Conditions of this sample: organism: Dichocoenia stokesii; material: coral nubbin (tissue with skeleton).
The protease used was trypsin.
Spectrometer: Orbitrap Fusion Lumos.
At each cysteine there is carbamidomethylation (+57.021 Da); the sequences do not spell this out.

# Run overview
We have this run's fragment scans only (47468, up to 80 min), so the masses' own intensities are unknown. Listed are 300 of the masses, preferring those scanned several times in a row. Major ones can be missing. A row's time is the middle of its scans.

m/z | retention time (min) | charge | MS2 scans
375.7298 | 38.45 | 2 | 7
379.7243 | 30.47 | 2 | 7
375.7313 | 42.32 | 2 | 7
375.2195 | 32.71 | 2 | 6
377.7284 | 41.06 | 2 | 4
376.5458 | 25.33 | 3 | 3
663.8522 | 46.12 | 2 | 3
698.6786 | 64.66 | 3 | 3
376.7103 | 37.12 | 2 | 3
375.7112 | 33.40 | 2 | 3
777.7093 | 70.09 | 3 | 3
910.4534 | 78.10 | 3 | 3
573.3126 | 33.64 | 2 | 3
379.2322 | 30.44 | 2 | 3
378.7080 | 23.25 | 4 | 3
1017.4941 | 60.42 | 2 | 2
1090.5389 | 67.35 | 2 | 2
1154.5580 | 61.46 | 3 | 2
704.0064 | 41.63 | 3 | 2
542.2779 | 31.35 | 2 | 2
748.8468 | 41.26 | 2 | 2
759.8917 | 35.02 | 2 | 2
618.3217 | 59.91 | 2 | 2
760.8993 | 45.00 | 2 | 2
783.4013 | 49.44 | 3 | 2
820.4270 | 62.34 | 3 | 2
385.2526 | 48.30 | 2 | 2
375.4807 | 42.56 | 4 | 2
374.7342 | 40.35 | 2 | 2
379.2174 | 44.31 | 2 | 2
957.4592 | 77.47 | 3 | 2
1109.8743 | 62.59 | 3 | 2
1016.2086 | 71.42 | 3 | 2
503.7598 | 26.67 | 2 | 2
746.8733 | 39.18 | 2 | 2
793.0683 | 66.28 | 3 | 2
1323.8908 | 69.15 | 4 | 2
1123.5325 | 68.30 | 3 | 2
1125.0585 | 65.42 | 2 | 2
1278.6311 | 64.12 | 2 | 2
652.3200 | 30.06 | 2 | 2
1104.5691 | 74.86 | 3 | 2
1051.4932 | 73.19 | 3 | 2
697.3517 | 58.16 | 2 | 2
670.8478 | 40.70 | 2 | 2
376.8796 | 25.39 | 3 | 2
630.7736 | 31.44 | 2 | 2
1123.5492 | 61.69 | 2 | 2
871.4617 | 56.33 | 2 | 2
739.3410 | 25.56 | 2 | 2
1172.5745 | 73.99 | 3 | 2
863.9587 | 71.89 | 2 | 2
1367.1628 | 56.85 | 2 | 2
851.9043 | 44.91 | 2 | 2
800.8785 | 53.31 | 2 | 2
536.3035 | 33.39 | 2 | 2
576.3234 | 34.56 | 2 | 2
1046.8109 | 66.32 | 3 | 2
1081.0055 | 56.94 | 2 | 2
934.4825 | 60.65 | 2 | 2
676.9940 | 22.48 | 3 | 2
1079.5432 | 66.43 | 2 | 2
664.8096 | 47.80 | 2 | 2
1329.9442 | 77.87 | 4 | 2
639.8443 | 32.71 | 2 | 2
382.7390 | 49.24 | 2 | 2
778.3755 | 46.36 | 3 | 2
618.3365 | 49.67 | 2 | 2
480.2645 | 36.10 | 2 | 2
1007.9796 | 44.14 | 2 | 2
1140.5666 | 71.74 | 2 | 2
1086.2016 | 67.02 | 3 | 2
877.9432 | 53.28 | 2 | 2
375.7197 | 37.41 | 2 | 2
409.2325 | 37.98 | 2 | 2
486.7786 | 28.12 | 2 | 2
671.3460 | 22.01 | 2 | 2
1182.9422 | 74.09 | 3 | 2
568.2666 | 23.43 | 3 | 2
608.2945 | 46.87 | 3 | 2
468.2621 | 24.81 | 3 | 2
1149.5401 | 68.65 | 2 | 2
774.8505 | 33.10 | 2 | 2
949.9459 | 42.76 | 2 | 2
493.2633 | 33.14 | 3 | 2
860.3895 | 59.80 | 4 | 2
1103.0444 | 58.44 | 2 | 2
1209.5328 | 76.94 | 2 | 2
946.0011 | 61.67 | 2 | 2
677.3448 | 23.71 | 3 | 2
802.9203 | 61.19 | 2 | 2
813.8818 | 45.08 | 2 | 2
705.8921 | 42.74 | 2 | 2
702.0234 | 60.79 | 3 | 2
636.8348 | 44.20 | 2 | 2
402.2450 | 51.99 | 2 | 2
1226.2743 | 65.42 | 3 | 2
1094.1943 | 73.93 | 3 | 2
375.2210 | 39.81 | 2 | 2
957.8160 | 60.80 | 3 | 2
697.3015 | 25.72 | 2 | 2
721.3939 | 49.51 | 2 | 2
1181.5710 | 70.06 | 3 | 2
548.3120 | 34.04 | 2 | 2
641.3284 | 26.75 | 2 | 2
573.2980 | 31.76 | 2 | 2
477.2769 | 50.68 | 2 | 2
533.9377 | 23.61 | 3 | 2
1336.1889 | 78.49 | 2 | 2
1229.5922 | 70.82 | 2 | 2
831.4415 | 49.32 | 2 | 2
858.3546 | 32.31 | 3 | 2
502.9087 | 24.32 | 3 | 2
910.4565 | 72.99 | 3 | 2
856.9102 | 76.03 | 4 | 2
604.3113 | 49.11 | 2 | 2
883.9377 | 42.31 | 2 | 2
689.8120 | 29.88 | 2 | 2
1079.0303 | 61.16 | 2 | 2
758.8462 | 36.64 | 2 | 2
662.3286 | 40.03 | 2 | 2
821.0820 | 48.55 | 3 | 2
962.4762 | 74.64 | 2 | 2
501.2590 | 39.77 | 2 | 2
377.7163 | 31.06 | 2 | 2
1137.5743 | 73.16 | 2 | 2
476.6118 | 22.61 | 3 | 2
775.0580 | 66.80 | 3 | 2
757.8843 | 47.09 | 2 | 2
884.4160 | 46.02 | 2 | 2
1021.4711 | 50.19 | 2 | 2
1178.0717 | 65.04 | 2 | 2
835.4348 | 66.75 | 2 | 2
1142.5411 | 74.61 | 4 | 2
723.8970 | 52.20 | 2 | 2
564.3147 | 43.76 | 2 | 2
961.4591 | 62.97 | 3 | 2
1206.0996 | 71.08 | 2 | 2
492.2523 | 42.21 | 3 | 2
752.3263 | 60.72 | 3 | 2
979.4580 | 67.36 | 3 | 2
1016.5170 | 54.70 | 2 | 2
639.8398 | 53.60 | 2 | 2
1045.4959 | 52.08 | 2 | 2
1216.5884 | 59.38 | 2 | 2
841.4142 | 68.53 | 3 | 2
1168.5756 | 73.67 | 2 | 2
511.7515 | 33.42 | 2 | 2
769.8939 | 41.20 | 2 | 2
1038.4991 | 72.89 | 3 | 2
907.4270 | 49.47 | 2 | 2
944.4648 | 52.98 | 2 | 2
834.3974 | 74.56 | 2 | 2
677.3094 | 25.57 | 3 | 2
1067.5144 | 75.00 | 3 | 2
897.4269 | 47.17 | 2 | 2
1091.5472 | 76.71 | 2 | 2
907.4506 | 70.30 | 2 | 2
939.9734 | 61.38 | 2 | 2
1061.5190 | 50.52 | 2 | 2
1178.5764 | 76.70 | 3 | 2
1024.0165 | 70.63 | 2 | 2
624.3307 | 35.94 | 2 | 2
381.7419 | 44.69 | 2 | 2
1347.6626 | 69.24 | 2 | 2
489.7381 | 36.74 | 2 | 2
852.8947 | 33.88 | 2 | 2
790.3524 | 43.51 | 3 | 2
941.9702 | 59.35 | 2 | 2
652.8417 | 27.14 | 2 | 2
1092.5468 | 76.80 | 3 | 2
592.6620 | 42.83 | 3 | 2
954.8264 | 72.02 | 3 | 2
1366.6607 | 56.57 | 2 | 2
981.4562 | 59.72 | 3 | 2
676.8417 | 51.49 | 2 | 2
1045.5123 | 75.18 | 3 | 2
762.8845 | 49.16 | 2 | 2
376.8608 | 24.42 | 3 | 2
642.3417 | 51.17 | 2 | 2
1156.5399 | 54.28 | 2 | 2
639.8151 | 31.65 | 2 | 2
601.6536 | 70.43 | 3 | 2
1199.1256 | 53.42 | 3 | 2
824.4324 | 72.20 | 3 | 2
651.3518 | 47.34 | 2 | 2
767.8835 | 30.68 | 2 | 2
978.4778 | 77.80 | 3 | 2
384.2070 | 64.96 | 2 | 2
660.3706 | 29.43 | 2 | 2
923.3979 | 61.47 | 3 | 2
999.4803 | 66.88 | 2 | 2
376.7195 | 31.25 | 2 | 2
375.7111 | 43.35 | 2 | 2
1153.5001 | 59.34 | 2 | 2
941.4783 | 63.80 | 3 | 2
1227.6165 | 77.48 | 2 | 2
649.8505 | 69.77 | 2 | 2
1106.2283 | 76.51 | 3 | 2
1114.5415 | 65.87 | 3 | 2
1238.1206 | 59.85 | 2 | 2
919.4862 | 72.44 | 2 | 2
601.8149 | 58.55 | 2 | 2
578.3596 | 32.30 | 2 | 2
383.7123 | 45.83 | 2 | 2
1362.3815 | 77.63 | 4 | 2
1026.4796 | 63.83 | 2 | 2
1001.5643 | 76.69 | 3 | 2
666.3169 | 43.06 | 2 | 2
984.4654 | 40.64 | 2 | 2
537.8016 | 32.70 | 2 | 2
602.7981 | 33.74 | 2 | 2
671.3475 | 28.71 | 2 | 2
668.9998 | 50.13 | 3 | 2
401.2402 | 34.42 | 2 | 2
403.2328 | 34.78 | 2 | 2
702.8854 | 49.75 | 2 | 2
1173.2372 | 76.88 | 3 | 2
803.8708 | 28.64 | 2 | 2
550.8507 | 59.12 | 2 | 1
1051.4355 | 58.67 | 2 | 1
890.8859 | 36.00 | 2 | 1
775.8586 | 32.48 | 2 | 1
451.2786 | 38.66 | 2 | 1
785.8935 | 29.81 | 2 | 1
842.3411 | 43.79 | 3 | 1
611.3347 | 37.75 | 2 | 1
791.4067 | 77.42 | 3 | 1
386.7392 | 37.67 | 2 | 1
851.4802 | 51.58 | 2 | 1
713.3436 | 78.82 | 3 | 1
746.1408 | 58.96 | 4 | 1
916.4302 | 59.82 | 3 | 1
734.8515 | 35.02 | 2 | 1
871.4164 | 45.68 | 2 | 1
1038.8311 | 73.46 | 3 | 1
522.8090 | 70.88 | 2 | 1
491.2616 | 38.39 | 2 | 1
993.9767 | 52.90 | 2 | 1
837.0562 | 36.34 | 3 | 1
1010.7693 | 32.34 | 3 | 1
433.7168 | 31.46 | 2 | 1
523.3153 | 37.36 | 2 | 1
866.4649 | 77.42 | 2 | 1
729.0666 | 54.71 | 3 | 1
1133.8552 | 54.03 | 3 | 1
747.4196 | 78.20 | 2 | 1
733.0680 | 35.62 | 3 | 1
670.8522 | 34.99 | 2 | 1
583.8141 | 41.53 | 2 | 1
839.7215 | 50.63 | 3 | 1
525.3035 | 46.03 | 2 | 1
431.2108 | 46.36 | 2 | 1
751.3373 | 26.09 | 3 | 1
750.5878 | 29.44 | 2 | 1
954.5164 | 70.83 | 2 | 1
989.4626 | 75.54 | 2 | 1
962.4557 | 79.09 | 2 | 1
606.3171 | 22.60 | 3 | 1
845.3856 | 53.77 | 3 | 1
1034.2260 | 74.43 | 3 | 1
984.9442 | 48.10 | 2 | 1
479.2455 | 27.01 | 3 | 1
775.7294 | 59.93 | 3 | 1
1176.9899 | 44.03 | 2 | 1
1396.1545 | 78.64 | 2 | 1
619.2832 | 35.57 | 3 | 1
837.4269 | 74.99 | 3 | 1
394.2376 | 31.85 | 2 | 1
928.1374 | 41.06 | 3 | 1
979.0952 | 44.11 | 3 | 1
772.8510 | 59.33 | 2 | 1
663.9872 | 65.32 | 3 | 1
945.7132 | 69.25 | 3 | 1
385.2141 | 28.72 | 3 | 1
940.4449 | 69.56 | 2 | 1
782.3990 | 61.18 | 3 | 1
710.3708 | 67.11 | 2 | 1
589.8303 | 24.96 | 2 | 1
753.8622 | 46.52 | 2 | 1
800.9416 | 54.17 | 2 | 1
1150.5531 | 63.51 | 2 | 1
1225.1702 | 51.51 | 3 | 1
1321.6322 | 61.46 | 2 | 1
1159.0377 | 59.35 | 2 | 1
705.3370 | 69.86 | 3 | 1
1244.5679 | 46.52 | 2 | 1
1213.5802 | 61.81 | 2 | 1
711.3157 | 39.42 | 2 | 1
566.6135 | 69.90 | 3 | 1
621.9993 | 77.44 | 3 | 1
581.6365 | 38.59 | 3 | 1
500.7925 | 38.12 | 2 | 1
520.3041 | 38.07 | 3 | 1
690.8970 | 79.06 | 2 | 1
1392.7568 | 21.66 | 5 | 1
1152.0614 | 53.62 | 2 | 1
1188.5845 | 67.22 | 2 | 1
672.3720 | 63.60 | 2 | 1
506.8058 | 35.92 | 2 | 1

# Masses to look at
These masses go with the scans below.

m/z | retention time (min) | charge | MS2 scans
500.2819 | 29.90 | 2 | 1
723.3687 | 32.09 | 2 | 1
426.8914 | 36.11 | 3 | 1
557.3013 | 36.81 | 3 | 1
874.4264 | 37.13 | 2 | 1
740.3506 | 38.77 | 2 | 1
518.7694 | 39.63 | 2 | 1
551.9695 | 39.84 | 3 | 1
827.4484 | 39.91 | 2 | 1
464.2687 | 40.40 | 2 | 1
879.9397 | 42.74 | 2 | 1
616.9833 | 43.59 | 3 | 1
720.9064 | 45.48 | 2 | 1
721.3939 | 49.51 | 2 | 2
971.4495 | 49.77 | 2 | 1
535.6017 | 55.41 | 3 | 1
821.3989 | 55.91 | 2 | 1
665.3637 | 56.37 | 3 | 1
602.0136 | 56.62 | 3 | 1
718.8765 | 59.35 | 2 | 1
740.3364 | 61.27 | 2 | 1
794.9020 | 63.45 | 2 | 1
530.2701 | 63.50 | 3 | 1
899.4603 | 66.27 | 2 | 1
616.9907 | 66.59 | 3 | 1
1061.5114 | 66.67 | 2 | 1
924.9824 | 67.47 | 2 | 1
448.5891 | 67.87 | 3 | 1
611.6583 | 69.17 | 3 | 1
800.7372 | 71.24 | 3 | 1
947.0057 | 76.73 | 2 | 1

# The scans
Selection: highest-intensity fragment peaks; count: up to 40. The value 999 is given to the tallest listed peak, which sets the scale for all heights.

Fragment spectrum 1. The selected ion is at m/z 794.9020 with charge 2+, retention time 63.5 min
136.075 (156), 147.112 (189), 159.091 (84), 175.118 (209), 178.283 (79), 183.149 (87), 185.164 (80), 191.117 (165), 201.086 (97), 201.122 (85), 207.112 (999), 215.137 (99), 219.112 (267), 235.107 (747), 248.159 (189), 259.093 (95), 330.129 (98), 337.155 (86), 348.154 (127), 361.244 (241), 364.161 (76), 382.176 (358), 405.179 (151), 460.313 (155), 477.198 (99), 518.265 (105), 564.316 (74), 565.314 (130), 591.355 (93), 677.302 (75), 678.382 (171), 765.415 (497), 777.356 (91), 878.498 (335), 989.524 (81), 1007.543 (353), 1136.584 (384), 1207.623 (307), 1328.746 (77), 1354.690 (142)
Peptide matches:
1. SFFAEEISSMVLTK (confident)
Peak identities:
| m/z | ion |
|---|---|
| 147.112 | y1 |
| 191.117 | int FA-CO |
| 201.086 | int AE |
| 201.122 | int IS |
| 207.112 | a2 |
| 215.137 | int LT |
| 219.112 | int FA |
| 235.107 | b2 |
| 248.159 | y2 |
| 259.093 | int EE |
| 330.129 | int AEE |
| 348.154 | int FAE |
| 361.244 | y3 |
| 364.161 | b3-H2O |
| 382.176 | b3 |
| 405.179 | int SSMV |
| 460.313 | y4 |
| 477.198 | int FAEE |
| 591.355 | y5 |
| 678.382 | y6 |
| 765.415 | y7 |
| 878.498 | y8 |
| 989.524 | y9-H2O |
| 1007.543 | y9 |
| 1136.584 | y10 |
| 1207.623 | y11 |
| 1354.690 | y12 |

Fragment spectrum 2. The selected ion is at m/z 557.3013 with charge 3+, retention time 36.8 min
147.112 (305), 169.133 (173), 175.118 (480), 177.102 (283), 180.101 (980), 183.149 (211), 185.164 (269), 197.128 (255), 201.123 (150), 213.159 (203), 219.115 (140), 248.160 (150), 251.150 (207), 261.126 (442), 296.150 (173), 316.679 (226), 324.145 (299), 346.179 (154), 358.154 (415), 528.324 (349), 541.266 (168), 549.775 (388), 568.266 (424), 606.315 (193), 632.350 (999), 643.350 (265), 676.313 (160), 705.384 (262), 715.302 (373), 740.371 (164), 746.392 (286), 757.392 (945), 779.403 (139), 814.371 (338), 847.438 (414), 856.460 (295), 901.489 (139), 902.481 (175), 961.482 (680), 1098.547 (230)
Peptide matches:
1. LM(ox)VVLHNTNPNFVR (confident)
Peak identities:
| m/z | ion |
|---|---|
| 175.118 | y1 |
| 197.128 | b2-CH4SO |
| 261.126 | b2 |
| 316.679 | y5++ |
| 346.179 | int M(ox)VV |
| 541.266 | y9-NH3++ |
| 549.775 | y9++ |
| 606.315 | y10++ |
| 632.350 | y5 |
| 705.384 | y12++ |
| 746.392 | y6 |
| 847.438 | y7 |
| 961.482 | y8 |
| 1098.547 | y9 |
Further peaks fit a co-eluting peptide: HWPFM(ox)VVNDAGRPK/3 at m/z 557.28, with y1 147.112, b2 324.145, y5 528.324, b4 568.266, y6 643.350, b5 715.302, y7 757.392, b6 814.371, y8 856.460

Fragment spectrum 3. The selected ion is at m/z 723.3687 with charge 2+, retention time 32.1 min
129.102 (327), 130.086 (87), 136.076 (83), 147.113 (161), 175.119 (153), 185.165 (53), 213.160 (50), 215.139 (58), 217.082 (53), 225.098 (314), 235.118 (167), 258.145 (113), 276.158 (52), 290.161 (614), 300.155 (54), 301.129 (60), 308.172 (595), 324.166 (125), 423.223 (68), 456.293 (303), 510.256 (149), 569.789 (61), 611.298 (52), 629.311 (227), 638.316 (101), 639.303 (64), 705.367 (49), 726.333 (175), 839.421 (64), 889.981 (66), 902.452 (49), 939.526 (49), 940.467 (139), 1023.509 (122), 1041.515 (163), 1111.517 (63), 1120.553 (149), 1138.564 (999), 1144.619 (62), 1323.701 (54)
Peptide matches: none found

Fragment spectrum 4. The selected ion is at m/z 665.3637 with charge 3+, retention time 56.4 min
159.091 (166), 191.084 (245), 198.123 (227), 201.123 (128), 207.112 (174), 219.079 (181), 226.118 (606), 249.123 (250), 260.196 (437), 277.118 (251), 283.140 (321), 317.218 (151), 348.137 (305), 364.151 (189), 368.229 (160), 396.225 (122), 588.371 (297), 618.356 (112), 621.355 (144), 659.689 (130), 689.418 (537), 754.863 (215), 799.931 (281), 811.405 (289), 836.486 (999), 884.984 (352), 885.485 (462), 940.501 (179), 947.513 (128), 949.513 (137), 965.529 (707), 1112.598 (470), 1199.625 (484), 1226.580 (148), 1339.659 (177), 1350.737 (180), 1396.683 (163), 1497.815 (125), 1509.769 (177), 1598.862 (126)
Peptide matches:
1. PQGITFDEYGRPFIILK (confident)
Peak identities:
| m/z | ion |
|---|---|
| 198.123 | a2 |
| 226.118 | b2 |
| 260.196 | y2 |
| 283.140 | b3 |
| 317.218 | y5++ |
| 364.151 | int TFD |
| 368.229 | a4 |
| 396.225 | b4 |
| 618.356 | y10++ |
| 659.689 | precursor-NH3+++ |
| 754.863 | b13++ |
| 799.931 | y13++ |
| 811.405 | b14++ |
| 884.984 | y15++ |
| 885.485 | y15++ isotope |
| 940.501 | y16-NH3++ |
| 1350.737 | y11 |
| 1497.815 | y12 |
| 1598.862 | y13 |

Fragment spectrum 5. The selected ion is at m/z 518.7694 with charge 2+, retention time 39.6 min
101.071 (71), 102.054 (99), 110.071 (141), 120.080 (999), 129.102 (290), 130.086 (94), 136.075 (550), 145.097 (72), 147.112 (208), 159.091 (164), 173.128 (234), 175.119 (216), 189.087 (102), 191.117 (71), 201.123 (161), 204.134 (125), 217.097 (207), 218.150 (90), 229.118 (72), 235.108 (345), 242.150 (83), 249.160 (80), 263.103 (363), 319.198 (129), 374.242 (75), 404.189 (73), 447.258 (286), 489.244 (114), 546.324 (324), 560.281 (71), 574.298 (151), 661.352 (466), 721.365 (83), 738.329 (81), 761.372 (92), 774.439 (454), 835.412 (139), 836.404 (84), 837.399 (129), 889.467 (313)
Peptide matches:
1. FDLDVGATAK (confident)
Peak identities:
| m/z | ion |
|---|---|
| 120.080 | immonium F |
| 129.102 | y1-H2O |
| 130.086 | y1-NH3 |
| 147.112 | y1 |
| 201.123 | y2-NH3 |
| 218.150 | y2 |
| 229.118 | int DL |
| 235.108 | a2 |
| 263.103 | b2 |
| 319.198 | y3 |
| 447.258 | y5 |
| 546.324 | y6 |
| 661.352 | y7 |
| 774.439 | y8 |
| 889.467 | y9 |

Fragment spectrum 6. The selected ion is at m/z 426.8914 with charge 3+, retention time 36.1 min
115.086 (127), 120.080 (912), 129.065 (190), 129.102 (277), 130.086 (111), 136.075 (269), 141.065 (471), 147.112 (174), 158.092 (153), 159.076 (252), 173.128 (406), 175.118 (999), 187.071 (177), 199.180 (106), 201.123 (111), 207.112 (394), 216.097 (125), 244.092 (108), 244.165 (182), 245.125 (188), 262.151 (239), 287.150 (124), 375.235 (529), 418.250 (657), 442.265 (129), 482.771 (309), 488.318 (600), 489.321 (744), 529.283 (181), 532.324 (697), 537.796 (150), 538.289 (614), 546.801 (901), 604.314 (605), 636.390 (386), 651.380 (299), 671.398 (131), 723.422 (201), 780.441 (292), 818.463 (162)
Peptide matches:
1. ADQEFRPFIR (confident)
Peak identities:
| m/z | ion |
|---|---|
| 120.080 | immonium F |
| 158.092 | y1-NH3 |
| 159.076 | a2 |
| 175.118 | y1 |
| 187.071 | b2 |
| 216.097 | int DQ-CO |
| 244.092 | int DQ |
| 418.250 | y6++ |
| 482.771 | y7++ |
| 532.324 | y4 |
| 537.796 | y8-H2O++ |
| 538.289 | y8-NH3++ |
| 546.801 | y8++ |
| 604.314 | y9++ |
| 671.398 | y5-NH3 |
| 818.463 | y6-NH3 |

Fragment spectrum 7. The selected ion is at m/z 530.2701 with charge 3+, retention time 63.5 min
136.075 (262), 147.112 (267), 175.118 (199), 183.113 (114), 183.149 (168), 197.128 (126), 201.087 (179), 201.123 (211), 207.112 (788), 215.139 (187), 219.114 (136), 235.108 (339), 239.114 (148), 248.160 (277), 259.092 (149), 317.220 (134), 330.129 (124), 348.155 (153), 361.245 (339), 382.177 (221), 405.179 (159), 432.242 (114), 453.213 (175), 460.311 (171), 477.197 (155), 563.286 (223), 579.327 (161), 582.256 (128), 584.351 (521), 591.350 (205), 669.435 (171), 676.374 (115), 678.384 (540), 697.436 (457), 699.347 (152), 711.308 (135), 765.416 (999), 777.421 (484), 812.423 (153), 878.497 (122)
Same neutral mass as scan 1, in a different charge state and at about the same time. The peaks in common include that scan's y1, y2, y3, y4, y5, y6, y7 and y8.
Peptide matches:
1. SFFAEEISSMVLTK (confident)
Peak identities:
| m/z | ion |
|---|---|
| 147.112 | y1 |
| 183.113 | int IS-H2O |
| 197.128 | int LT-H2O |
| 201.087 | int AE |
| 201.123 | int IS |
| 207.112 | a2 |
| 215.139 | int LT |
| 219.114 | int FA |
| 235.108 | b2 |
| 248.160 | y2 |
| 259.092 | int EE |
| 330.129 | int AEE |
| 348.155 | int FAE |
| 361.245 | y3 |
| 382.177 | b3 |
| 405.179 | int SSMV |
| 453.213 | b4 |
| 460.311 | y4 |
| 477.197 | int FAEE |
| 582.256 | b5 |
| 591.350 | y5 |
| 678.384 | y6 |
| 711.308 | b6 |
| 765.416 | y7 |
| 878.497 | y8 |
Further peaks fit a co-eluting peptide: RIVSQLLTLMDGLK/3 at m/z 529.65, with y3 317.220, y4 432.242, y5 563.286, b5 584.351, y6 676.374, b6 697.436, y7 777.421

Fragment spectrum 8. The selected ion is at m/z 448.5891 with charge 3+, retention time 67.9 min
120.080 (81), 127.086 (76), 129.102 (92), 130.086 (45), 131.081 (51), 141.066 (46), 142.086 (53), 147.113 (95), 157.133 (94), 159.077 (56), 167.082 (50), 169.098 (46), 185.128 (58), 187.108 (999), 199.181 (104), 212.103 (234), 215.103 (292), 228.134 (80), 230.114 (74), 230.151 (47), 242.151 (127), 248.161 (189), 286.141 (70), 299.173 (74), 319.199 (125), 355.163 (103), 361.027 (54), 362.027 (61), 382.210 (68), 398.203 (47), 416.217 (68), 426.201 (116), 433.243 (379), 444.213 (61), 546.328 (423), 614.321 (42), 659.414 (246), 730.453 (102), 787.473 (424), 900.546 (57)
Peptide matches:
1. DVASALGALINATK (confident)
Peak identities:
| m/z | ion |
|---|---|
| 129.102 | y1-H2O |
| 130.086 | y1-NH3 |
| 131.081 | int AS-CO |
| 141.066 | int AS-H2O |
| 147.113 | y1 |
| 157.133 | int AL-CO |
| 159.077 | int AS |
| 185.128 | int AL |
| 187.108 | a2 |
| 212.103 | int ASA-H2O |
| 215.103 | b2 |
| 228.134 | int IN |
| 230.114 | int ASA |
| 230.151 | y2-H2O |
| 242.151 | int ALG |
| 248.161 | y2 |
| 286.141 | b3 |
| 299.173 | int INA |
| 319.199 | y3 |
| 355.163 | b4-H2O |
| 416.217 | y4-NH3 |
| 426.201 | b5-H2O |
| 433.243 | y4 |
| 444.213 | b5 |
| 546.328 | y5 |
| 614.321 | b7 |
| 659.414 | y6 |
| 730.453 | y7 |
| 787.473 | y8 |
| 900.546 | y9 |

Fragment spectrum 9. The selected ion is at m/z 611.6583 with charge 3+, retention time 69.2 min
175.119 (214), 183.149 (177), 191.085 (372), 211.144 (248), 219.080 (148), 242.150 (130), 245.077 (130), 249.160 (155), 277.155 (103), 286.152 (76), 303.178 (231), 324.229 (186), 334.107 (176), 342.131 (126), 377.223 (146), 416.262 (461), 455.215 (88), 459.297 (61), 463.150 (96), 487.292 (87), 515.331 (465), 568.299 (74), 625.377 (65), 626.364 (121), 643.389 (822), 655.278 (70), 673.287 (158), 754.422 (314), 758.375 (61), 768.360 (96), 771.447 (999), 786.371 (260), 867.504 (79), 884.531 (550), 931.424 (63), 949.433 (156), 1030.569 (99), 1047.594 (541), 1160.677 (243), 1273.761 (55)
Peptide matches:
1. SMDEPLLYLQQVLQR (confident)
Peak identities:
| m/z | ion |
|---|---|
| 175.119 | y1 |
| 183.149 | int PL-CO |
| 191.085 | a2 |
| 211.144 | int PL |
| 219.080 | b2 |
| 242.150 | int LQ |
| 245.077 | int DE |
| 249.160 | int LY-CO |
| 277.155 | int LY |
| 286.152 | y2-NH3 |
| 303.178 | y2 |
| 324.229 | int PLL |
| 334.107 | b3 |
| 342.131 | int DEP |
| 416.262 | y3 |
| 455.215 | int DEPL |
| 463.150 | b4 |
| 487.292 | int PLLY |
| 515.331 | y4 |
| 626.364 | y5-NH3 |
| 643.389 | y5 |
| 655.278 | b6-H2O |
| 673.287 | b6 |
| 754.422 | y6-NH3 |
| 758.375 | a7 |
| 768.360 | b7-H2O |
| 771.447 | y6 |
| 786.371 | b7 |
| 867.504 | y7-NH3 |
| 884.531 | y7 |
| 931.424 | b8-H2O |
| 949.433 | b8 |
| 1030.569 | y8-NH3 |
| 1047.594 | y8 |
| 1160.677 | y9 |
| 1273.761 | y10 |

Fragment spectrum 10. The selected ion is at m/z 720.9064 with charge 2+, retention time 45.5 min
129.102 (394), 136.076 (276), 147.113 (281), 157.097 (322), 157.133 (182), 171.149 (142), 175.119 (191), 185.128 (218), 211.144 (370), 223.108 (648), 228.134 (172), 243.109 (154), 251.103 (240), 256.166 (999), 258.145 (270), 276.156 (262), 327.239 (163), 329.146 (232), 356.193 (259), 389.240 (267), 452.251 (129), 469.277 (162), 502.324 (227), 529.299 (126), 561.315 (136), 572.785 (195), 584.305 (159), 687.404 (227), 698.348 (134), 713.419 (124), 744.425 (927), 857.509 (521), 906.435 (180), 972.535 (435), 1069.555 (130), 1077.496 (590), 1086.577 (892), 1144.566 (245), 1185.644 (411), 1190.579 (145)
Peptide matches:
1. VGVVNDLGGQLIEK (confident)
Peak identities:
| m/z | ion |
|---|---|
| 129.102 | a2 |
| 147.113 | y1 |
| 157.097 | b2 |
| 228.134 | int LGG |
| 243.109 | int GGQ |
| 256.166 | b3 |
| 258.145 | y2-H2O |
| 276.156 | y2 |
| 329.146 | int VND |
| 356.193 | int LGGQ |
| 389.240 | y3 |
| 452.251 | b5-NH3 |
| 469.277 | b5 |
| 502.324 | y4 |
| 584.305 | b6 |
| 687.404 | y6 |
| 744.425 | y7 |
| 857.509 | y8 |
| 972.535 | y9 |
| 1069.555 | y10-NH3 |
| 1086.577 | y10 |
| 1185.644 | y11 |

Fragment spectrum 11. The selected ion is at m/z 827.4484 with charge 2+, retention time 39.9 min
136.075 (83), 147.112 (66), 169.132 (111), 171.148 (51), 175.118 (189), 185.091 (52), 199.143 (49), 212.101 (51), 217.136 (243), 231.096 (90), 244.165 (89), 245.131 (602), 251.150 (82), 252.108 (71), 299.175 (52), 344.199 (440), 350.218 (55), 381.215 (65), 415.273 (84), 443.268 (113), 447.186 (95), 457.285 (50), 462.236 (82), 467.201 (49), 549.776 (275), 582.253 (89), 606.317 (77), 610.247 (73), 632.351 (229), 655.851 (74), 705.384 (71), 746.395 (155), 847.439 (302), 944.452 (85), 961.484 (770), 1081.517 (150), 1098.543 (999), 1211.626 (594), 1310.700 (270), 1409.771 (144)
Against scan 2, this peptide measures about 16.00 Da lighter. Shared peaks include scan 2's y5, y6, y7, y8, y9, y9++, y10++ and y12++. Moved by the same mass: that scan's b2 to 245.131.
Peptide matches:
1. LMVVLHNTNPNFVR (confident)
Peak identities:
| m/z | ion |
|---|---|
| 171.148 | int VV-CO |
| 175.118 | y1 |
| 199.143 | int VV |
| 212.101 | int NP |
| 217.136 | a2 |
| 245.131 | b2 |
| 251.150 | int LH |
| 252.108 | int HN |
| 344.199 | b3 |
| 350.218 | int VLH |
| 415.273 | a4 |
| 443.268 | b4 |
| 467.201 | int HNTN |
| 549.776 | y9++ |
| 606.317 | y10++ |
| 632.351 | y5 |
| 655.851 | y11++ |
| 705.384 | y12++ |
| 746.395 | y6 |
| 847.439 | y7 |
| 944.452 | y8-NH3 |
| 961.484 | y8 |
| 1081.517 | y9-NH3 |
| 1098.543 | y9 |
| 1211.626 | y10 |
| 1310.700 | y11 |
| 1409.771 | y12 |

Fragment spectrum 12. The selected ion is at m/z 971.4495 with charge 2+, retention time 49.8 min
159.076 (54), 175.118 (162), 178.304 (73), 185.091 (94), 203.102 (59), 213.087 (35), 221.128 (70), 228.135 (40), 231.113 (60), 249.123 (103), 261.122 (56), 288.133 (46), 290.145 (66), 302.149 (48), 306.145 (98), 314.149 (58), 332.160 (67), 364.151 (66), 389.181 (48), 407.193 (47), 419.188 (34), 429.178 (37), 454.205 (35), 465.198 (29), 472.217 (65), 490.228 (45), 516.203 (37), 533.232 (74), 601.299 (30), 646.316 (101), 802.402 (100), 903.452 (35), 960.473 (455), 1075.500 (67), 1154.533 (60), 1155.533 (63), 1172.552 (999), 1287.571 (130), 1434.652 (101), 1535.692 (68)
Peptide matches:
1. SAFTTFDPDGSGIINEDR (confident)
Peak identities:
| m/z | ion |
|---|---|
| 159.076 | b2 |
| 175.118 | y1 |
| 185.091 | int DP-CO |
| 203.102 | int TT |
| 213.087 | int DP |
| 221.128 | int FT-CO |
| 228.135 | int IN |
| 231.113 | int FT-H2O |
| 249.123 | int FT |
| 288.133 | b3-H2O |
| 290.145 | y2 |
| 306.145 | b3 |
| 364.151 | int TFD |
| 389.181 | b4-H2O |
| 407.193 | b4 |
| 419.188 | y3 |
| 465.198 | int TTFD |
| 490.228 | b5-H2O |
| 516.203 | y4-NH3 |
| 533.232 | y4 |
| 646.316 | y5 |
| 903.452 | y8 |
| 960.473 | y9 |
| 1075.500 | y10 |
| 1154.533 | y11-H2O |
| 1155.533 | y11-NH3 |
| 1172.552 | y11 |
| 1287.571 | y12 |
| 1434.652 | y13 |
| 1535.692 | y14 |

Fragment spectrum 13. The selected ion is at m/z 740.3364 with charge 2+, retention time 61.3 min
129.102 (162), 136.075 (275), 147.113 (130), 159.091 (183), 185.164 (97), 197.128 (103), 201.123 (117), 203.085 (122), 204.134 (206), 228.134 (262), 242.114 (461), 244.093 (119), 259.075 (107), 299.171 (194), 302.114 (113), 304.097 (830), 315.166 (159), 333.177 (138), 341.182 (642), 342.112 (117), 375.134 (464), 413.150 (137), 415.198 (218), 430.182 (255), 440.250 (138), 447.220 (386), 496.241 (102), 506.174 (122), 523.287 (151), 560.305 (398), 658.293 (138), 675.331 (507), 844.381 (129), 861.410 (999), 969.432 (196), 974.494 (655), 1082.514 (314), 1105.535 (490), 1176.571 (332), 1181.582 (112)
Peptide matches:
1. DGMAMLWDLNEGK (confident)
Peak identities:
| m/z | ion |
|---|---|
| 129.102 | y1-H2O |
| 147.113 | y1 |
| 159.091 | immonium W |
| 203.085 | int MA |
| 204.134 | y2 |
| 228.134 | int LN |
| 244.093 | int NE |
| 302.114 | int WD |
| 304.097 | b3 |
| 315.166 | y3-H2O |
| 333.177 | y3 |
| 375.134 | b4 |
| 415.198 | int LWD |
| 447.220 | y4 |
| 506.174 | b5 |
| 560.305 | y5 |
| 675.331 | y6 |
| 844.381 | y7-NH3 |
| 861.410 | y7 |
| 974.494 | y8 |
| 1105.535 | y9 |
| 1176.571 | y10 |

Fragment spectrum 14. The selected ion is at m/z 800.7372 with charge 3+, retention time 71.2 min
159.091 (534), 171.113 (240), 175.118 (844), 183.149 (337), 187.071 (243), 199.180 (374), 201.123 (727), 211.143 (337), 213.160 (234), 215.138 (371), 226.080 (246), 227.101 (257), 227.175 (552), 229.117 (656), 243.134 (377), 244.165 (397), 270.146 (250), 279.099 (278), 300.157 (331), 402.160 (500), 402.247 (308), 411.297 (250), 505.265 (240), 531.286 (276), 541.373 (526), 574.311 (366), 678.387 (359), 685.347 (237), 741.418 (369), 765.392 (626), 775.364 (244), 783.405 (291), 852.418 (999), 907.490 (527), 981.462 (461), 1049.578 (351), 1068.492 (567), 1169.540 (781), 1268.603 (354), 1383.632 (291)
Peptide matches:
1. DSQALLLLYDVTSESSFENIR (confident)
Peak identities:
| m/z | ion |
|---|---|
| 175.118 | y1 |
| 402.160 | b4 |
| 402.247 | y3 |
| 411.297 | int ALLL |
| 505.265 | int LLYD |
| 531.286 | y4 |
| 741.418 | b7 |
| 765.392 | y6 |
| 852.418 | y7 |
| 981.462 | y8 |
| 1068.492 | y9 |
| 1169.540 | y10 |
| 1268.603 | y11 |
| 1383.632 | y12 |

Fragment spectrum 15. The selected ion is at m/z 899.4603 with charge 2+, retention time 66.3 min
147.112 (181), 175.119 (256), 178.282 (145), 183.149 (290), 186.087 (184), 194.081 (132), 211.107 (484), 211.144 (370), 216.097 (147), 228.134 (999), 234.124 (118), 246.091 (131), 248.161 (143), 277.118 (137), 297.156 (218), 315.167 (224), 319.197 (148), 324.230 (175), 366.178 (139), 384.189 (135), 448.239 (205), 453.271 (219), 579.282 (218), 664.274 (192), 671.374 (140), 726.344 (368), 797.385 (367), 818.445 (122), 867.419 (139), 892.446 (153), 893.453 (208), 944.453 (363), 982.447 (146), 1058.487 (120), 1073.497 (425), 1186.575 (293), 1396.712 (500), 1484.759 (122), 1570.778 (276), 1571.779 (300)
Peptide matches:
1. VQSSPLLEFAFMEATK (confident)
Peak identities:
| m/z | ion |
|---|---|
| 147.112 | y1 |
| 183.149 | int PL-CO |
| 211.107 | b2-NH3 |
| 211.144 | int PL |
| 216.097 | int QS |
| 228.134 | b2 |
| 248.161 | y2 |
| 277.118 | int EF |
| 297.156 | b3-H2O |
| 315.167 | b3 |
| 319.197 | y3 |
| 324.230 | int PLL |
| 366.178 | int FAF |
| 384.189 | b4-H2O |
| 448.239 | y4 |
| 453.271 | int PLLE |
| 579.282 | y5 |
| 671.374 | int PLLEFA |
| 726.344 | y6 |
| 797.385 | y7 |
| 944.453 | y8 |
| 1073.497 | y9 |
| 1186.575 | y10 |
| 1396.712 | y12 |
| 1570.778 | y14 |
| 1571.779 | y14 isotope |

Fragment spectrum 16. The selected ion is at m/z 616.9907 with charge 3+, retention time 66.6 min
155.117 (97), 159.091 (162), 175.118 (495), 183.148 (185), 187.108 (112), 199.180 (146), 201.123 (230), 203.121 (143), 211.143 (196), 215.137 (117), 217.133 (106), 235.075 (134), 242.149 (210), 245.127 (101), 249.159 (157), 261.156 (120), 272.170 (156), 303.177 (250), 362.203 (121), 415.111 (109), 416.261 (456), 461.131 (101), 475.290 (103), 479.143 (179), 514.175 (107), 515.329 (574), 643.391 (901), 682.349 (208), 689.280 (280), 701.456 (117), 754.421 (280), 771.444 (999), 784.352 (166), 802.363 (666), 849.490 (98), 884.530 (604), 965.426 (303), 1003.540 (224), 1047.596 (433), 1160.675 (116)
Against scan 9, the neutral mass is about 16.00 Da heavier. Recurring here: that scan's y2, y3, y4, y5, y6, y7, y8 and y9. Moved by the same mass: that scan's b2 to 235.075, b4 to 479.143, b6 to 689.280, b7 to 802.363, b8 to 965.426.
Peptide matches:
1. SM(ox)DEPLLYLQQVLQR (confident)
Peak identities:
| m/z | ion |
|---|---|
| 175.118 | y1 |
| 183.148 | int PL-CO |
| 211.143 | int PL |
| 235.075 | b2 |
| 242.149 | int LQ |
| 303.177 | y2 |
| 416.261 | y3 |
| 461.131 | b4-H2O |
| 479.143 | b4 |
| 515.329 | y4 |
| 643.391 | y5 |
| 689.280 | b6 |
| 754.421 | y6-NH3 |
| 771.444 | y6 |
| 784.352 | b7-H2O |
| 802.363 | b7 |
| 884.530 | y7 |
| 965.426 | b8 |
| 1047.596 | y8 |
| 1160.675 | y9 |

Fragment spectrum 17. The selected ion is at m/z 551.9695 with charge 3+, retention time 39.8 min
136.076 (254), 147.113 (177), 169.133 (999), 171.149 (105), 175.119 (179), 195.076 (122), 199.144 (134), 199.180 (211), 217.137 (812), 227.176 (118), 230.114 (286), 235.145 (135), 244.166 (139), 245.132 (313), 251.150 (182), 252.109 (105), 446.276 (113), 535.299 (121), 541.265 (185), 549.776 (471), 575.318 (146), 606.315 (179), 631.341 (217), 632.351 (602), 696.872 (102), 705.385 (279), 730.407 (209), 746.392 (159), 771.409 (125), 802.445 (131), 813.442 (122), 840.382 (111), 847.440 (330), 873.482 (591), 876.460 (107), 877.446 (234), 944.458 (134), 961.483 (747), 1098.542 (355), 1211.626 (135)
Same neutral mass as scan 11, in a different charge state and at about the same time. Recurring here: scan 11's y6, y7, y8, y9, y9++, y10, y10++ and y12++.
Peptide matches:
1. LMVVLHNTNPNFVR (confident)
Peak identities:
| m/z | ion |
|---|---|
| 171.149 | int VV-CO |
| 175.119 | y1 |
| 199.144 | int VV |
| 217.137 | a2 |
| 245.132 | b2 |
| 251.150 | int LH |
| 252.109 | int HN |
| 535.299 | y4 |
| 541.265 | y9-NH3++ |
| 549.776 | y9++ |
| 606.315 | y10++ |
| 632.351 | y5 |
| 696.872 | y12-NH3++ |
| 705.385 | y12++ |
| 746.392 | y6 |
| 847.440 | y7 |
| 944.458 | y8-NH3 |
| 961.483 | y8 |
| 1098.542 | y9 |
| 1211.626 | y10 |
Further peaks fit a co-eluting peptide: TQANIEWLK/2 at m/z 551.80, with y1 147.113, b2 230.114, y3 446.276, y4 575.318, y6 802.445, y7 873.482

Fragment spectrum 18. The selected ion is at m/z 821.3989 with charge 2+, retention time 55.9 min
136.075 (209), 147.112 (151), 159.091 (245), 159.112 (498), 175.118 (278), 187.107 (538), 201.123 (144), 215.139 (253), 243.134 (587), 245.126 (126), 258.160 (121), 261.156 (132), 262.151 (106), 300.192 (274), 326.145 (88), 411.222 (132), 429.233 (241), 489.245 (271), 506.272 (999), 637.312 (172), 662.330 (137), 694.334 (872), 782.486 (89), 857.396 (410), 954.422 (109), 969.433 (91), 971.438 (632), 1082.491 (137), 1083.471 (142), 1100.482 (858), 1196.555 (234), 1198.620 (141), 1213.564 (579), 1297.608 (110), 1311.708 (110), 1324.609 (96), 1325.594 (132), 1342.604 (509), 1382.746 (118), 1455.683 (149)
Peptide matches:
1. SVIELENYGMPFSR (confident)
Peak identities:
| m/z | ion |
|---|---|
| 136.075 | immonium Y |
| 159.112 | a2 |
| 175.118 | y1 |
| 187.107 | b2 |
| 215.139 | int IE-CO |
| 243.134 | int IE |
| 245.126 | y2-NH3 |
| 262.151 | y2 |
| 300.192 | b3 |
| 411.222 | b4-H2O |
| 429.233 | b4 |
| 489.245 | y4-NH3 |
| 506.272 | y4 |
| 637.312 | y5 |
| 694.334 | y6 |
| 857.396 | y7 |
| 971.438 | y8 |
| 1100.482 | y9 |
| 1213.564 | y10 |
| 1342.604 | y11 |
| 1455.683 | y12 |

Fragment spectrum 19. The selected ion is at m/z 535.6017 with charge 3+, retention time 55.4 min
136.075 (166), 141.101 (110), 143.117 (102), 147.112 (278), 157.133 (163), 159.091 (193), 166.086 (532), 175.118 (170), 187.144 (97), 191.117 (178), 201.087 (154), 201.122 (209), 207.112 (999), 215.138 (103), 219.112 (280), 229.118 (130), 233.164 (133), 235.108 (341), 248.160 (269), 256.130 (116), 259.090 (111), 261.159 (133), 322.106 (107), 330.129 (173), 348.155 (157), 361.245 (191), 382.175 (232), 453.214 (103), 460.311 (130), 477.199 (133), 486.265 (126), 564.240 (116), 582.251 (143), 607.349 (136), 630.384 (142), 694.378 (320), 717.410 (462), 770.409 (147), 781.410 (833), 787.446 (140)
Against scan 1, the neutral mass is about 15.99 Da heavier. Shared peaks include scan 1's b2, b3, y1, y2, y3 and y4. Moved by the same mass: scan 1's y5 to 607.349, y6 to 694.378, y7 to 781.410.
Peptide matches:
1. SFFAEEISSM(ox)VLTK (confident)
Peak identities:
| m/z | ion |
|---|---|
| 147.112 | y1 |
| 187.144 | int LT-CO |
| 191.117 | int FA-CO |
| 201.087 | int AE |
| 201.122 | int IS |
| 207.112 | a2 |
| 215.138 | int LT |
| 219.112 | int FA |
| 235.108 | b2 |
| 248.160 | y2 |
| 259.090 | int EE |
| 322.106 | int SSM(ox) |
| 330.129 | int AEE |
| 348.155 | int FAE |
| 361.245 | y3 |
| 382.175 | b3 |
| 453.214 | b4 |
| 460.311 | y4 |
| 477.199 | int FAEE |
| 564.240 | b5-H2O |
| 582.251 | b5 |
| 607.349 | y5 |
| 630.384 | y6-CH4SO |
| 694.378 | y6 |
| 717.410 | y7-CH4SO |
| 781.410 | y7 |

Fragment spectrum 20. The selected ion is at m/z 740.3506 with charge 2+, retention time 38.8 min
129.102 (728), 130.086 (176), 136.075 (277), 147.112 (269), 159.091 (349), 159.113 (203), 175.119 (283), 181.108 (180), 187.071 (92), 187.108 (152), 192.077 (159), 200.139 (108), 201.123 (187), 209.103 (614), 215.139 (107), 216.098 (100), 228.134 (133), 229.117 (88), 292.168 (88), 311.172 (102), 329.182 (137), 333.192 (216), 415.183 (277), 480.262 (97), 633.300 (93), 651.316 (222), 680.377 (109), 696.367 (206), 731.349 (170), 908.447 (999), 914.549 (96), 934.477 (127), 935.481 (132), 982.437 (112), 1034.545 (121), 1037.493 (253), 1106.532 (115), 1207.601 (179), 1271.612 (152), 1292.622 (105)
Peptide matches:
1. AHTM(ox)VEDVTFWK (fairly confident)
Peak identities:
| m/z | ion |
|---|---|
| 129.102 | y1-H2O |
| 130.086 | y1-NH3 |
| 147.112 | y1 |
| 159.091 | immonium W |
| 181.108 | a2 |
| 209.103 | b2 |
| 333.192 | y2 |
| 480.262 | y3 |
| 680.377 | y5 |
| 731.349 | precursor-H2O++ |
| 982.437 | b9-H2O |
| 1207.601 | y10-CH4SO |
| 1271.612 | y10 |

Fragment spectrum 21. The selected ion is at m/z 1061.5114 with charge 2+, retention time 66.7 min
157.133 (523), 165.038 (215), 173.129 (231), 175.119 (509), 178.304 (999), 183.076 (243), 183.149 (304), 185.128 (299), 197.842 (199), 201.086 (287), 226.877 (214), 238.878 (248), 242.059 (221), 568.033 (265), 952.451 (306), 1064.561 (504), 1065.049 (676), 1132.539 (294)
Peptide matches: no confident match

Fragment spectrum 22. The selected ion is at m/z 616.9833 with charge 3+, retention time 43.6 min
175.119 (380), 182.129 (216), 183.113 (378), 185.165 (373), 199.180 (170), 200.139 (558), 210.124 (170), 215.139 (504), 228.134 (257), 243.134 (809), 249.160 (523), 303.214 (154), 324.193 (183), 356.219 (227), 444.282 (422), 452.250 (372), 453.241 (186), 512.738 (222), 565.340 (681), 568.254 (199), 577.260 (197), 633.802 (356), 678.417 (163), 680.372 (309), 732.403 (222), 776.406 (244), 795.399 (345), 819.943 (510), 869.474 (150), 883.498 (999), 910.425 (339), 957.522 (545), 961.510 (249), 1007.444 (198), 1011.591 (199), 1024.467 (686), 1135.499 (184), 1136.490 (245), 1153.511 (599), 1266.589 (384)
Peptide matches:
1. QVIEILENDDDYVKR (confident)
Peak identities:
| m/z | ion |
|---|---|
| 175.119 | y1 |
| 200.139 | a2 |
| 210.124 | b2-H2O |
| 215.139 | int IE-CO |
| 228.134 | b2 |
| 243.134 | int IE |
| 303.214 | y2 |
| 324.193 | b3-NH3 |
| 356.219 | int IEI |
| 452.250 | b4-H2O |
| 512.738 | y8++ |
| 565.340 | y4 |
| 568.254 | y9-H2O++ |
| 577.260 | y9++ |
| 633.802 | y10++ |
| 678.417 | b6-H2O |
| 680.372 | y5 |
| 795.399 | y6 |
| 910.425 | y7 |
| 1007.444 | y8-NH3 |
| 1024.467 | y8 |
| 1135.499 | y9-H2O |
| 1136.490 | y9-NH3 |
| 1153.511 | y9 |
| 1266.589 | y10 |

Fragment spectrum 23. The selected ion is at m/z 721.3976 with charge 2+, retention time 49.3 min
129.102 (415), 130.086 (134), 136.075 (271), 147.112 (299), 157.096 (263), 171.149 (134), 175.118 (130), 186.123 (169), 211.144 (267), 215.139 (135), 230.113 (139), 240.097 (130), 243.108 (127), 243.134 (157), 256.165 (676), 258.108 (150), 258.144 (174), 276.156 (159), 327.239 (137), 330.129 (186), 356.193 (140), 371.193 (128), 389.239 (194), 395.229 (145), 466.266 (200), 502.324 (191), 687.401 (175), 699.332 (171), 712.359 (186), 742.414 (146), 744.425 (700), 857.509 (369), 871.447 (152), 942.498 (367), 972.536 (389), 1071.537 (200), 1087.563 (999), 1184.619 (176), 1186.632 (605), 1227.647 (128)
Against scan 10, the neutral mass is about 0.98 Da heavier. Shared peaks include scan 10's y1, y2, y3, y4, y6, y7, y8 and y9. Shifted by that mass: that scan's y10 to 1087.563, y11 to 1186.632.
Peptide matches:
1. VGVVN(deam)DLGGQLIEK (confident)
Peak identities:
| m/z | ion |
|---|---|
| 129.102 | a2 |
| 130.086 | y1-NH3 |
| 147.112 | y1 |
| 157.096 | b2 |
| 215.139 | int IE-CO |
| 243.108 | int GGQ |
| 243.134 | int IE |
| 256.165 | b3 |
| 258.144 | y2-H2O |
| 276.156 | y2 |
| 330.129 | int VN(deam)D |
| 356.193 | int LGGQ |
| 371.193 | int GVVN(deam) |
| 389.239 | y3 |
| 502.324 | y4 |
| 687.401 | y6 |
| 744.425 | y7 |
| 857.509 | y8 |
| 972.536 | y9 |
| 1087.563 | y10 |
| 1186.632 | y11 |

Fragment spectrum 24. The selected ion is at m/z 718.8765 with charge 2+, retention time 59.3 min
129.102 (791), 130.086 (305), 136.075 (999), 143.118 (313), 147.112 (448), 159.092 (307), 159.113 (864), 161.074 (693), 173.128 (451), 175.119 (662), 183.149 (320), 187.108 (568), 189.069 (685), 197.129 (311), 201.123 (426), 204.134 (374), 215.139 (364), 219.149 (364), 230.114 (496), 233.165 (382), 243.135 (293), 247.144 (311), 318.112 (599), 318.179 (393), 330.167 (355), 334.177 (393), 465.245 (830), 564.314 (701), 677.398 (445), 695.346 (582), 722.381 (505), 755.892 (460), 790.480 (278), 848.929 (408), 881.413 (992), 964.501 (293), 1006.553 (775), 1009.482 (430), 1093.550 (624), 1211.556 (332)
Peptide matches: unknown

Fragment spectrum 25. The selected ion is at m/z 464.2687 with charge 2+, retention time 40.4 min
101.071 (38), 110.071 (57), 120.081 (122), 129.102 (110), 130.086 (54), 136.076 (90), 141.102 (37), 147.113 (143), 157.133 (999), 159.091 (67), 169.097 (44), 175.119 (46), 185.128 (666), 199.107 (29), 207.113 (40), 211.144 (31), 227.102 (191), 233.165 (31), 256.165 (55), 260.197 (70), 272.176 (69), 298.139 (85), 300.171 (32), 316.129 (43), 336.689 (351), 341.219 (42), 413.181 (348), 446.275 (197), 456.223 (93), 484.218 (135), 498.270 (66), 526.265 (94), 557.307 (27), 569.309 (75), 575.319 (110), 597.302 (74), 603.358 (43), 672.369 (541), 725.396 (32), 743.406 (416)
Peptide matches:
1. ALAPEWIK (confident)
Peak identities:
| m/z | ion |
|---|---|
| 129.102 | y1-H2O |
| 130.086 | y1-NH3 |
| 141.102 | int AP-CO |
| 147.113 | y1 |
| 157.133 | a2 |
| 159.091 | immonium W |
| 169.097 | int AP |
| 185.128 | b2 |
| 199.107 | int PE-CO |
| 227.102 | int PE |
| 256.165 | b3 |
| 260.197 | y2 |
| 272.176 | int WI-CO |
| 298.139 | int APE |
| 300.171 | int WI |
| 316.129 | int EW |
| 336.689 | y5++ |
| 413.181 | int PEW |
| 446.275 | y3 |
| 484.218 | int APEW |
| 526.265 | int PEWI |
| 557.307 | y4-H2O |
| 575.319 | y4 |
| 672.369 | y5 |
| 725.396 | y6-H2O |
| 743.406 | y6 |

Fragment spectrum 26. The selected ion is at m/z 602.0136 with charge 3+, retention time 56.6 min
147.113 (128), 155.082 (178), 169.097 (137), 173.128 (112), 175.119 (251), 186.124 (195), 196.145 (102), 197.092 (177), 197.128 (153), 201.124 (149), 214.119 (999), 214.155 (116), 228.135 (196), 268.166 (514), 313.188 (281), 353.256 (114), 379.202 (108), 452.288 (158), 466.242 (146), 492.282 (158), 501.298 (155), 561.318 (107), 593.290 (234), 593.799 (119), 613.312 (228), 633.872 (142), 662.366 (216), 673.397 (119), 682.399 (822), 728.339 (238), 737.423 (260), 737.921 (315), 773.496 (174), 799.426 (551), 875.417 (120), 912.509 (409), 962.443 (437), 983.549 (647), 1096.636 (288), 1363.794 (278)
Peptide matches:
1. VNVQPGLIALHTLWSR (confident)
Peak identities:
| m/z | ion |
|---|---|
| 155.082 | int PG |
| 175.119 | y1 |
| 186.124 | a2 |
| 197.092 | b2-NH3 |
| 214.119 | b2 |
| 228.135 | int VQ |
| 268.166 | int PGL |
| 313.188 | b3 |
| 452.288 | int PGLIA |
| 492.282 | y8++ |
| 561.318 | y4 |
| 633.872 | y11++ |
| 662.366 | y5 |
| 673.397 | y12-H2O++ |
| 682.399 | y12++ |
| 737.423 | y13-H2O++ |
| 737.921 | y13-NH3++ |
| 799.426 | y6 |
| 912.509 | y7 |
| 983.549 | y8 |
| 1096.636 | y9 |
| 1363.794 | y12 |

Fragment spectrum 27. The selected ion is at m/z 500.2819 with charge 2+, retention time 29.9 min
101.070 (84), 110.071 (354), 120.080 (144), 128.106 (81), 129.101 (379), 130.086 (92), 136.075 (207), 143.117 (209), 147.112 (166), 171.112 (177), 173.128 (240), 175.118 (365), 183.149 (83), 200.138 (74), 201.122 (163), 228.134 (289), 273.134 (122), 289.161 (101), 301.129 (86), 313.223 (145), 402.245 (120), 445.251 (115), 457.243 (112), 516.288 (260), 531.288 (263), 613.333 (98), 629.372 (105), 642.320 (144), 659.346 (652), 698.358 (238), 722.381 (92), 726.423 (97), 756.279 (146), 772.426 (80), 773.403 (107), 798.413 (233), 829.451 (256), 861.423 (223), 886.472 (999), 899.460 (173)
Peptide matches:
1. IGGIQEINR (confident)
Peak identities:
| m/z | ion |
|---|---|
| 101.070 | immonium Q |
| 143.117 | a2 |
| 171.112 | b2 |
| 175.118 | y1 |
| 200.138 | a3 |
| 228.134 | b3 |
| 289.161 | y2 |
| 402.245 | y3 |
| 531.288 | y4 |
| 642.320 | y5-NH3 |
| 659.346 | y5 |
| 772.426 | y6 |
| 829.451 | y7 |
| 886.472 | y8 |

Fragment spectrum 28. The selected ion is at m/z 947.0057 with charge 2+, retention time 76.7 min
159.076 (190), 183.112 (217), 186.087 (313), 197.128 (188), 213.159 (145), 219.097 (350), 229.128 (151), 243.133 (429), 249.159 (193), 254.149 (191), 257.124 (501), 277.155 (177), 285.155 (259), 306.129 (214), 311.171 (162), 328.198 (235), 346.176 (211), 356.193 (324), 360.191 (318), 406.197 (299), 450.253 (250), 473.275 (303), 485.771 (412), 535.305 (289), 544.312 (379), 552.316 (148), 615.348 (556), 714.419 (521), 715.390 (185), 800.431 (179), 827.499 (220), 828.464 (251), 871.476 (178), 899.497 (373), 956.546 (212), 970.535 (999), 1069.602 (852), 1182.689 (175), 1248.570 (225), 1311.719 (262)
Peptide matches:
1. VGAGAPVYLAAVLEYLSAE (confident)
Peak identities:
| m/z | ion |
|---|---|
| 186.087 | int GAG |
| 219.097 | y2 |
| 257.124 | int GAGA |
| 285.155 | b4 |
| 306.129 | y3 |
| 328.198 | a5 |
| 356.193 | b5 |
| 360.191 | int PVY |
| 406.197 | int LEY |
| 473.275 | int PVYL |
| 544.312 | int PVYLA |
| 552.316 | b7 |
| 615.348 | int PVYLAA |
| 828.464 | b9 |
| 899.497 | b10 |
| 970.535 | b11 |
| 1069.602 | b12 |
| 1182.689 | b13 |
| 1311.719 | b14 |

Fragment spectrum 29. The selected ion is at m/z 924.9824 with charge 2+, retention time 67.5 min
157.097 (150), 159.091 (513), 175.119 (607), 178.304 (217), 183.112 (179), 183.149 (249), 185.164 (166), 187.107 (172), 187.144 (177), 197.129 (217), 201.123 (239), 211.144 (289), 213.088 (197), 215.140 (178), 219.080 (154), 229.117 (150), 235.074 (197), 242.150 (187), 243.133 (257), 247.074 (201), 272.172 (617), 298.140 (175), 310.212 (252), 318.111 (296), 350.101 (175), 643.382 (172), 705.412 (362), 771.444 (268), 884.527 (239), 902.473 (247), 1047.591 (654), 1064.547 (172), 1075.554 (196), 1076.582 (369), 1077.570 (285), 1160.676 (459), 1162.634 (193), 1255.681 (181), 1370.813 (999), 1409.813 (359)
Same neutral mass as scan 16, at another charge. The peaks in common include that scan's b2, y1, y5, y6, y7, y8 and y9.
Peptide matches:
1. SM(ox)DEPLLYLQQVLQR (confident)
Peak identities:
| m/z | ion |
|---|---|
| 175.119 | y1 |
| 235.074 | b2 |
| 350.101 | b3 |
| 643.382 | y5 |
| 771.444 | y6 |
| 884.527 | y7 |
| 1047.591 | y8 |
| 1160.676 | y9 |
| 1370.813 | y11 |

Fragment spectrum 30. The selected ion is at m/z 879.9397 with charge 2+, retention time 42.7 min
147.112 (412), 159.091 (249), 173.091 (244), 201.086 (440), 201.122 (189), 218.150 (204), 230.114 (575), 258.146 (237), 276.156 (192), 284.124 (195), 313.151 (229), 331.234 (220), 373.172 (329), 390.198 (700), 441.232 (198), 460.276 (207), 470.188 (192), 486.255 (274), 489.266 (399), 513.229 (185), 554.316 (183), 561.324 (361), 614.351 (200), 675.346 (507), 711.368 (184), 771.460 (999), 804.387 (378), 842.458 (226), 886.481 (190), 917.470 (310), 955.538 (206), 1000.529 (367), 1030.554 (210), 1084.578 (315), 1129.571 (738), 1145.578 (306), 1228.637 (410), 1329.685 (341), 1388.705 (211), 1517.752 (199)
Peptide matches:
1. AETQTVENDPITELAK (confident)
Peak identities:
| m/z | ion |
|---|---|
| 147.112 | y1 |
| 173.091 | a2 |
| 201.086 | b2 |
| 201.122 | y2-NH3 |
| 218.150 | y2 |
| 230.114 | int TQ |
| 284.124 | b3-H2O |
| 331.234 | y3 |
| 441.232 | int PITE |
| 460.276 | y4 |
| 513.229 | b5-H2O |
| 554.316 | int PITEL |
| 561.324 | y5 |
| 771.460 | y7 |
| 886.481 | y8 |
| 1000.529 | y9 |
| 1129.571 | y10 |
| 1228.637 | y11 |
| 1329.685 | y12 |

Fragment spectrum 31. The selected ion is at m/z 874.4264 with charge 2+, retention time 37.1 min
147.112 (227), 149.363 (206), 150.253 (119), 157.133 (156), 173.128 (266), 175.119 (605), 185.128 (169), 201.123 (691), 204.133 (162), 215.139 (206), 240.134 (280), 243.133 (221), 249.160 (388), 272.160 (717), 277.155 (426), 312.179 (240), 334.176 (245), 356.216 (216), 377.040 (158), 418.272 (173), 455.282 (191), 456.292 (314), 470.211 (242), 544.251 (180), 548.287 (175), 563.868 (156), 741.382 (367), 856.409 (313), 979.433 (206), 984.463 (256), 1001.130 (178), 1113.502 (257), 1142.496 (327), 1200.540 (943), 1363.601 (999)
Peptide matches:
1. TVAIYSEQDANLMHR (confident)
Peak identities:
| m/z | ion |
|---|---|
| 157.133 | int AI-CO |
| 173.128 | a2 |
| 175.119 | y1 |
| 185.128 | int AI |
| 201.123 | b2 |
| 249.160 | int IY-CO |
| 272.160 | b3 |
| 277.155 | int IY |
| 312.179 | y2 |
| 741.382 | y6 |
| 856.409 | y7 |
| 984.463 | y8 |
| 1113.502 | y9 |
| 1200.540 | y10 |
| 1363.601 | y11 |

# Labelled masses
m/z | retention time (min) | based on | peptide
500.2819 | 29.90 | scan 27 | IGGIQEINR
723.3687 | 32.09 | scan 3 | unknown
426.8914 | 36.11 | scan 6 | ADQEFRPFIR
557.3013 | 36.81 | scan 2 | LM(ox)VVLHNTNPNFVR
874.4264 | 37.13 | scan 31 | TVAIYSEQDANLMHR
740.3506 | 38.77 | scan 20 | AHTM(ox)VEDVTFWK
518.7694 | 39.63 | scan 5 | FDLDVGATAK
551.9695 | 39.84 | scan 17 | LMVVLHNTNPNFVR
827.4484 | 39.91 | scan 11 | LMVVLHNTNPNFVR
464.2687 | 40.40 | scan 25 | ALAPEWIK
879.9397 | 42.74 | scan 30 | AETQTVENDPITELAK
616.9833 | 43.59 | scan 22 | QVIEILENDDDYVKR
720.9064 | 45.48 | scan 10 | VGVVNDLGGQLIEK
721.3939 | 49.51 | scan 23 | VGVVN(deam)DLGGQLIEK
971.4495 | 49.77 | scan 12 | SAFTTFDPDGSGIINEDR
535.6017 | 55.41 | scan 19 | SFFAEEISSM(ox)VLTK
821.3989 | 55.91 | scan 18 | SVIELENYGMPFSR
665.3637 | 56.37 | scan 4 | PQGITFDEYGRPFIILK
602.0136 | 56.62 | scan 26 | VNVQPGLIALHTLWSR
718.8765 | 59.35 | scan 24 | unknown
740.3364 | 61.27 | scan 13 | DGMAMLWDLNEGK
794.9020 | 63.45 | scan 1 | SFFAEEISSMVLTK
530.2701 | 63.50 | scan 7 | SFFAEEISSMVLTK
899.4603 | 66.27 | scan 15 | VQSSPLLEFAFMEATK
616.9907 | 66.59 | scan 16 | SM(ox)DEPLLYLQQVLQR
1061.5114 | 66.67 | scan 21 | unknown
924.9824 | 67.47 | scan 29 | SM(ox)DEPLLYLQQVLQR
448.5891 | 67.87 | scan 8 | DVASALGALINATK
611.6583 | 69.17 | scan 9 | SMDEPLLYLQQVLQR
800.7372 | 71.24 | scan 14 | DSQALLLLYDVTSESSFENIR
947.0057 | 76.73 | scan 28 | VGAGAPVYLAAVLEYLSAE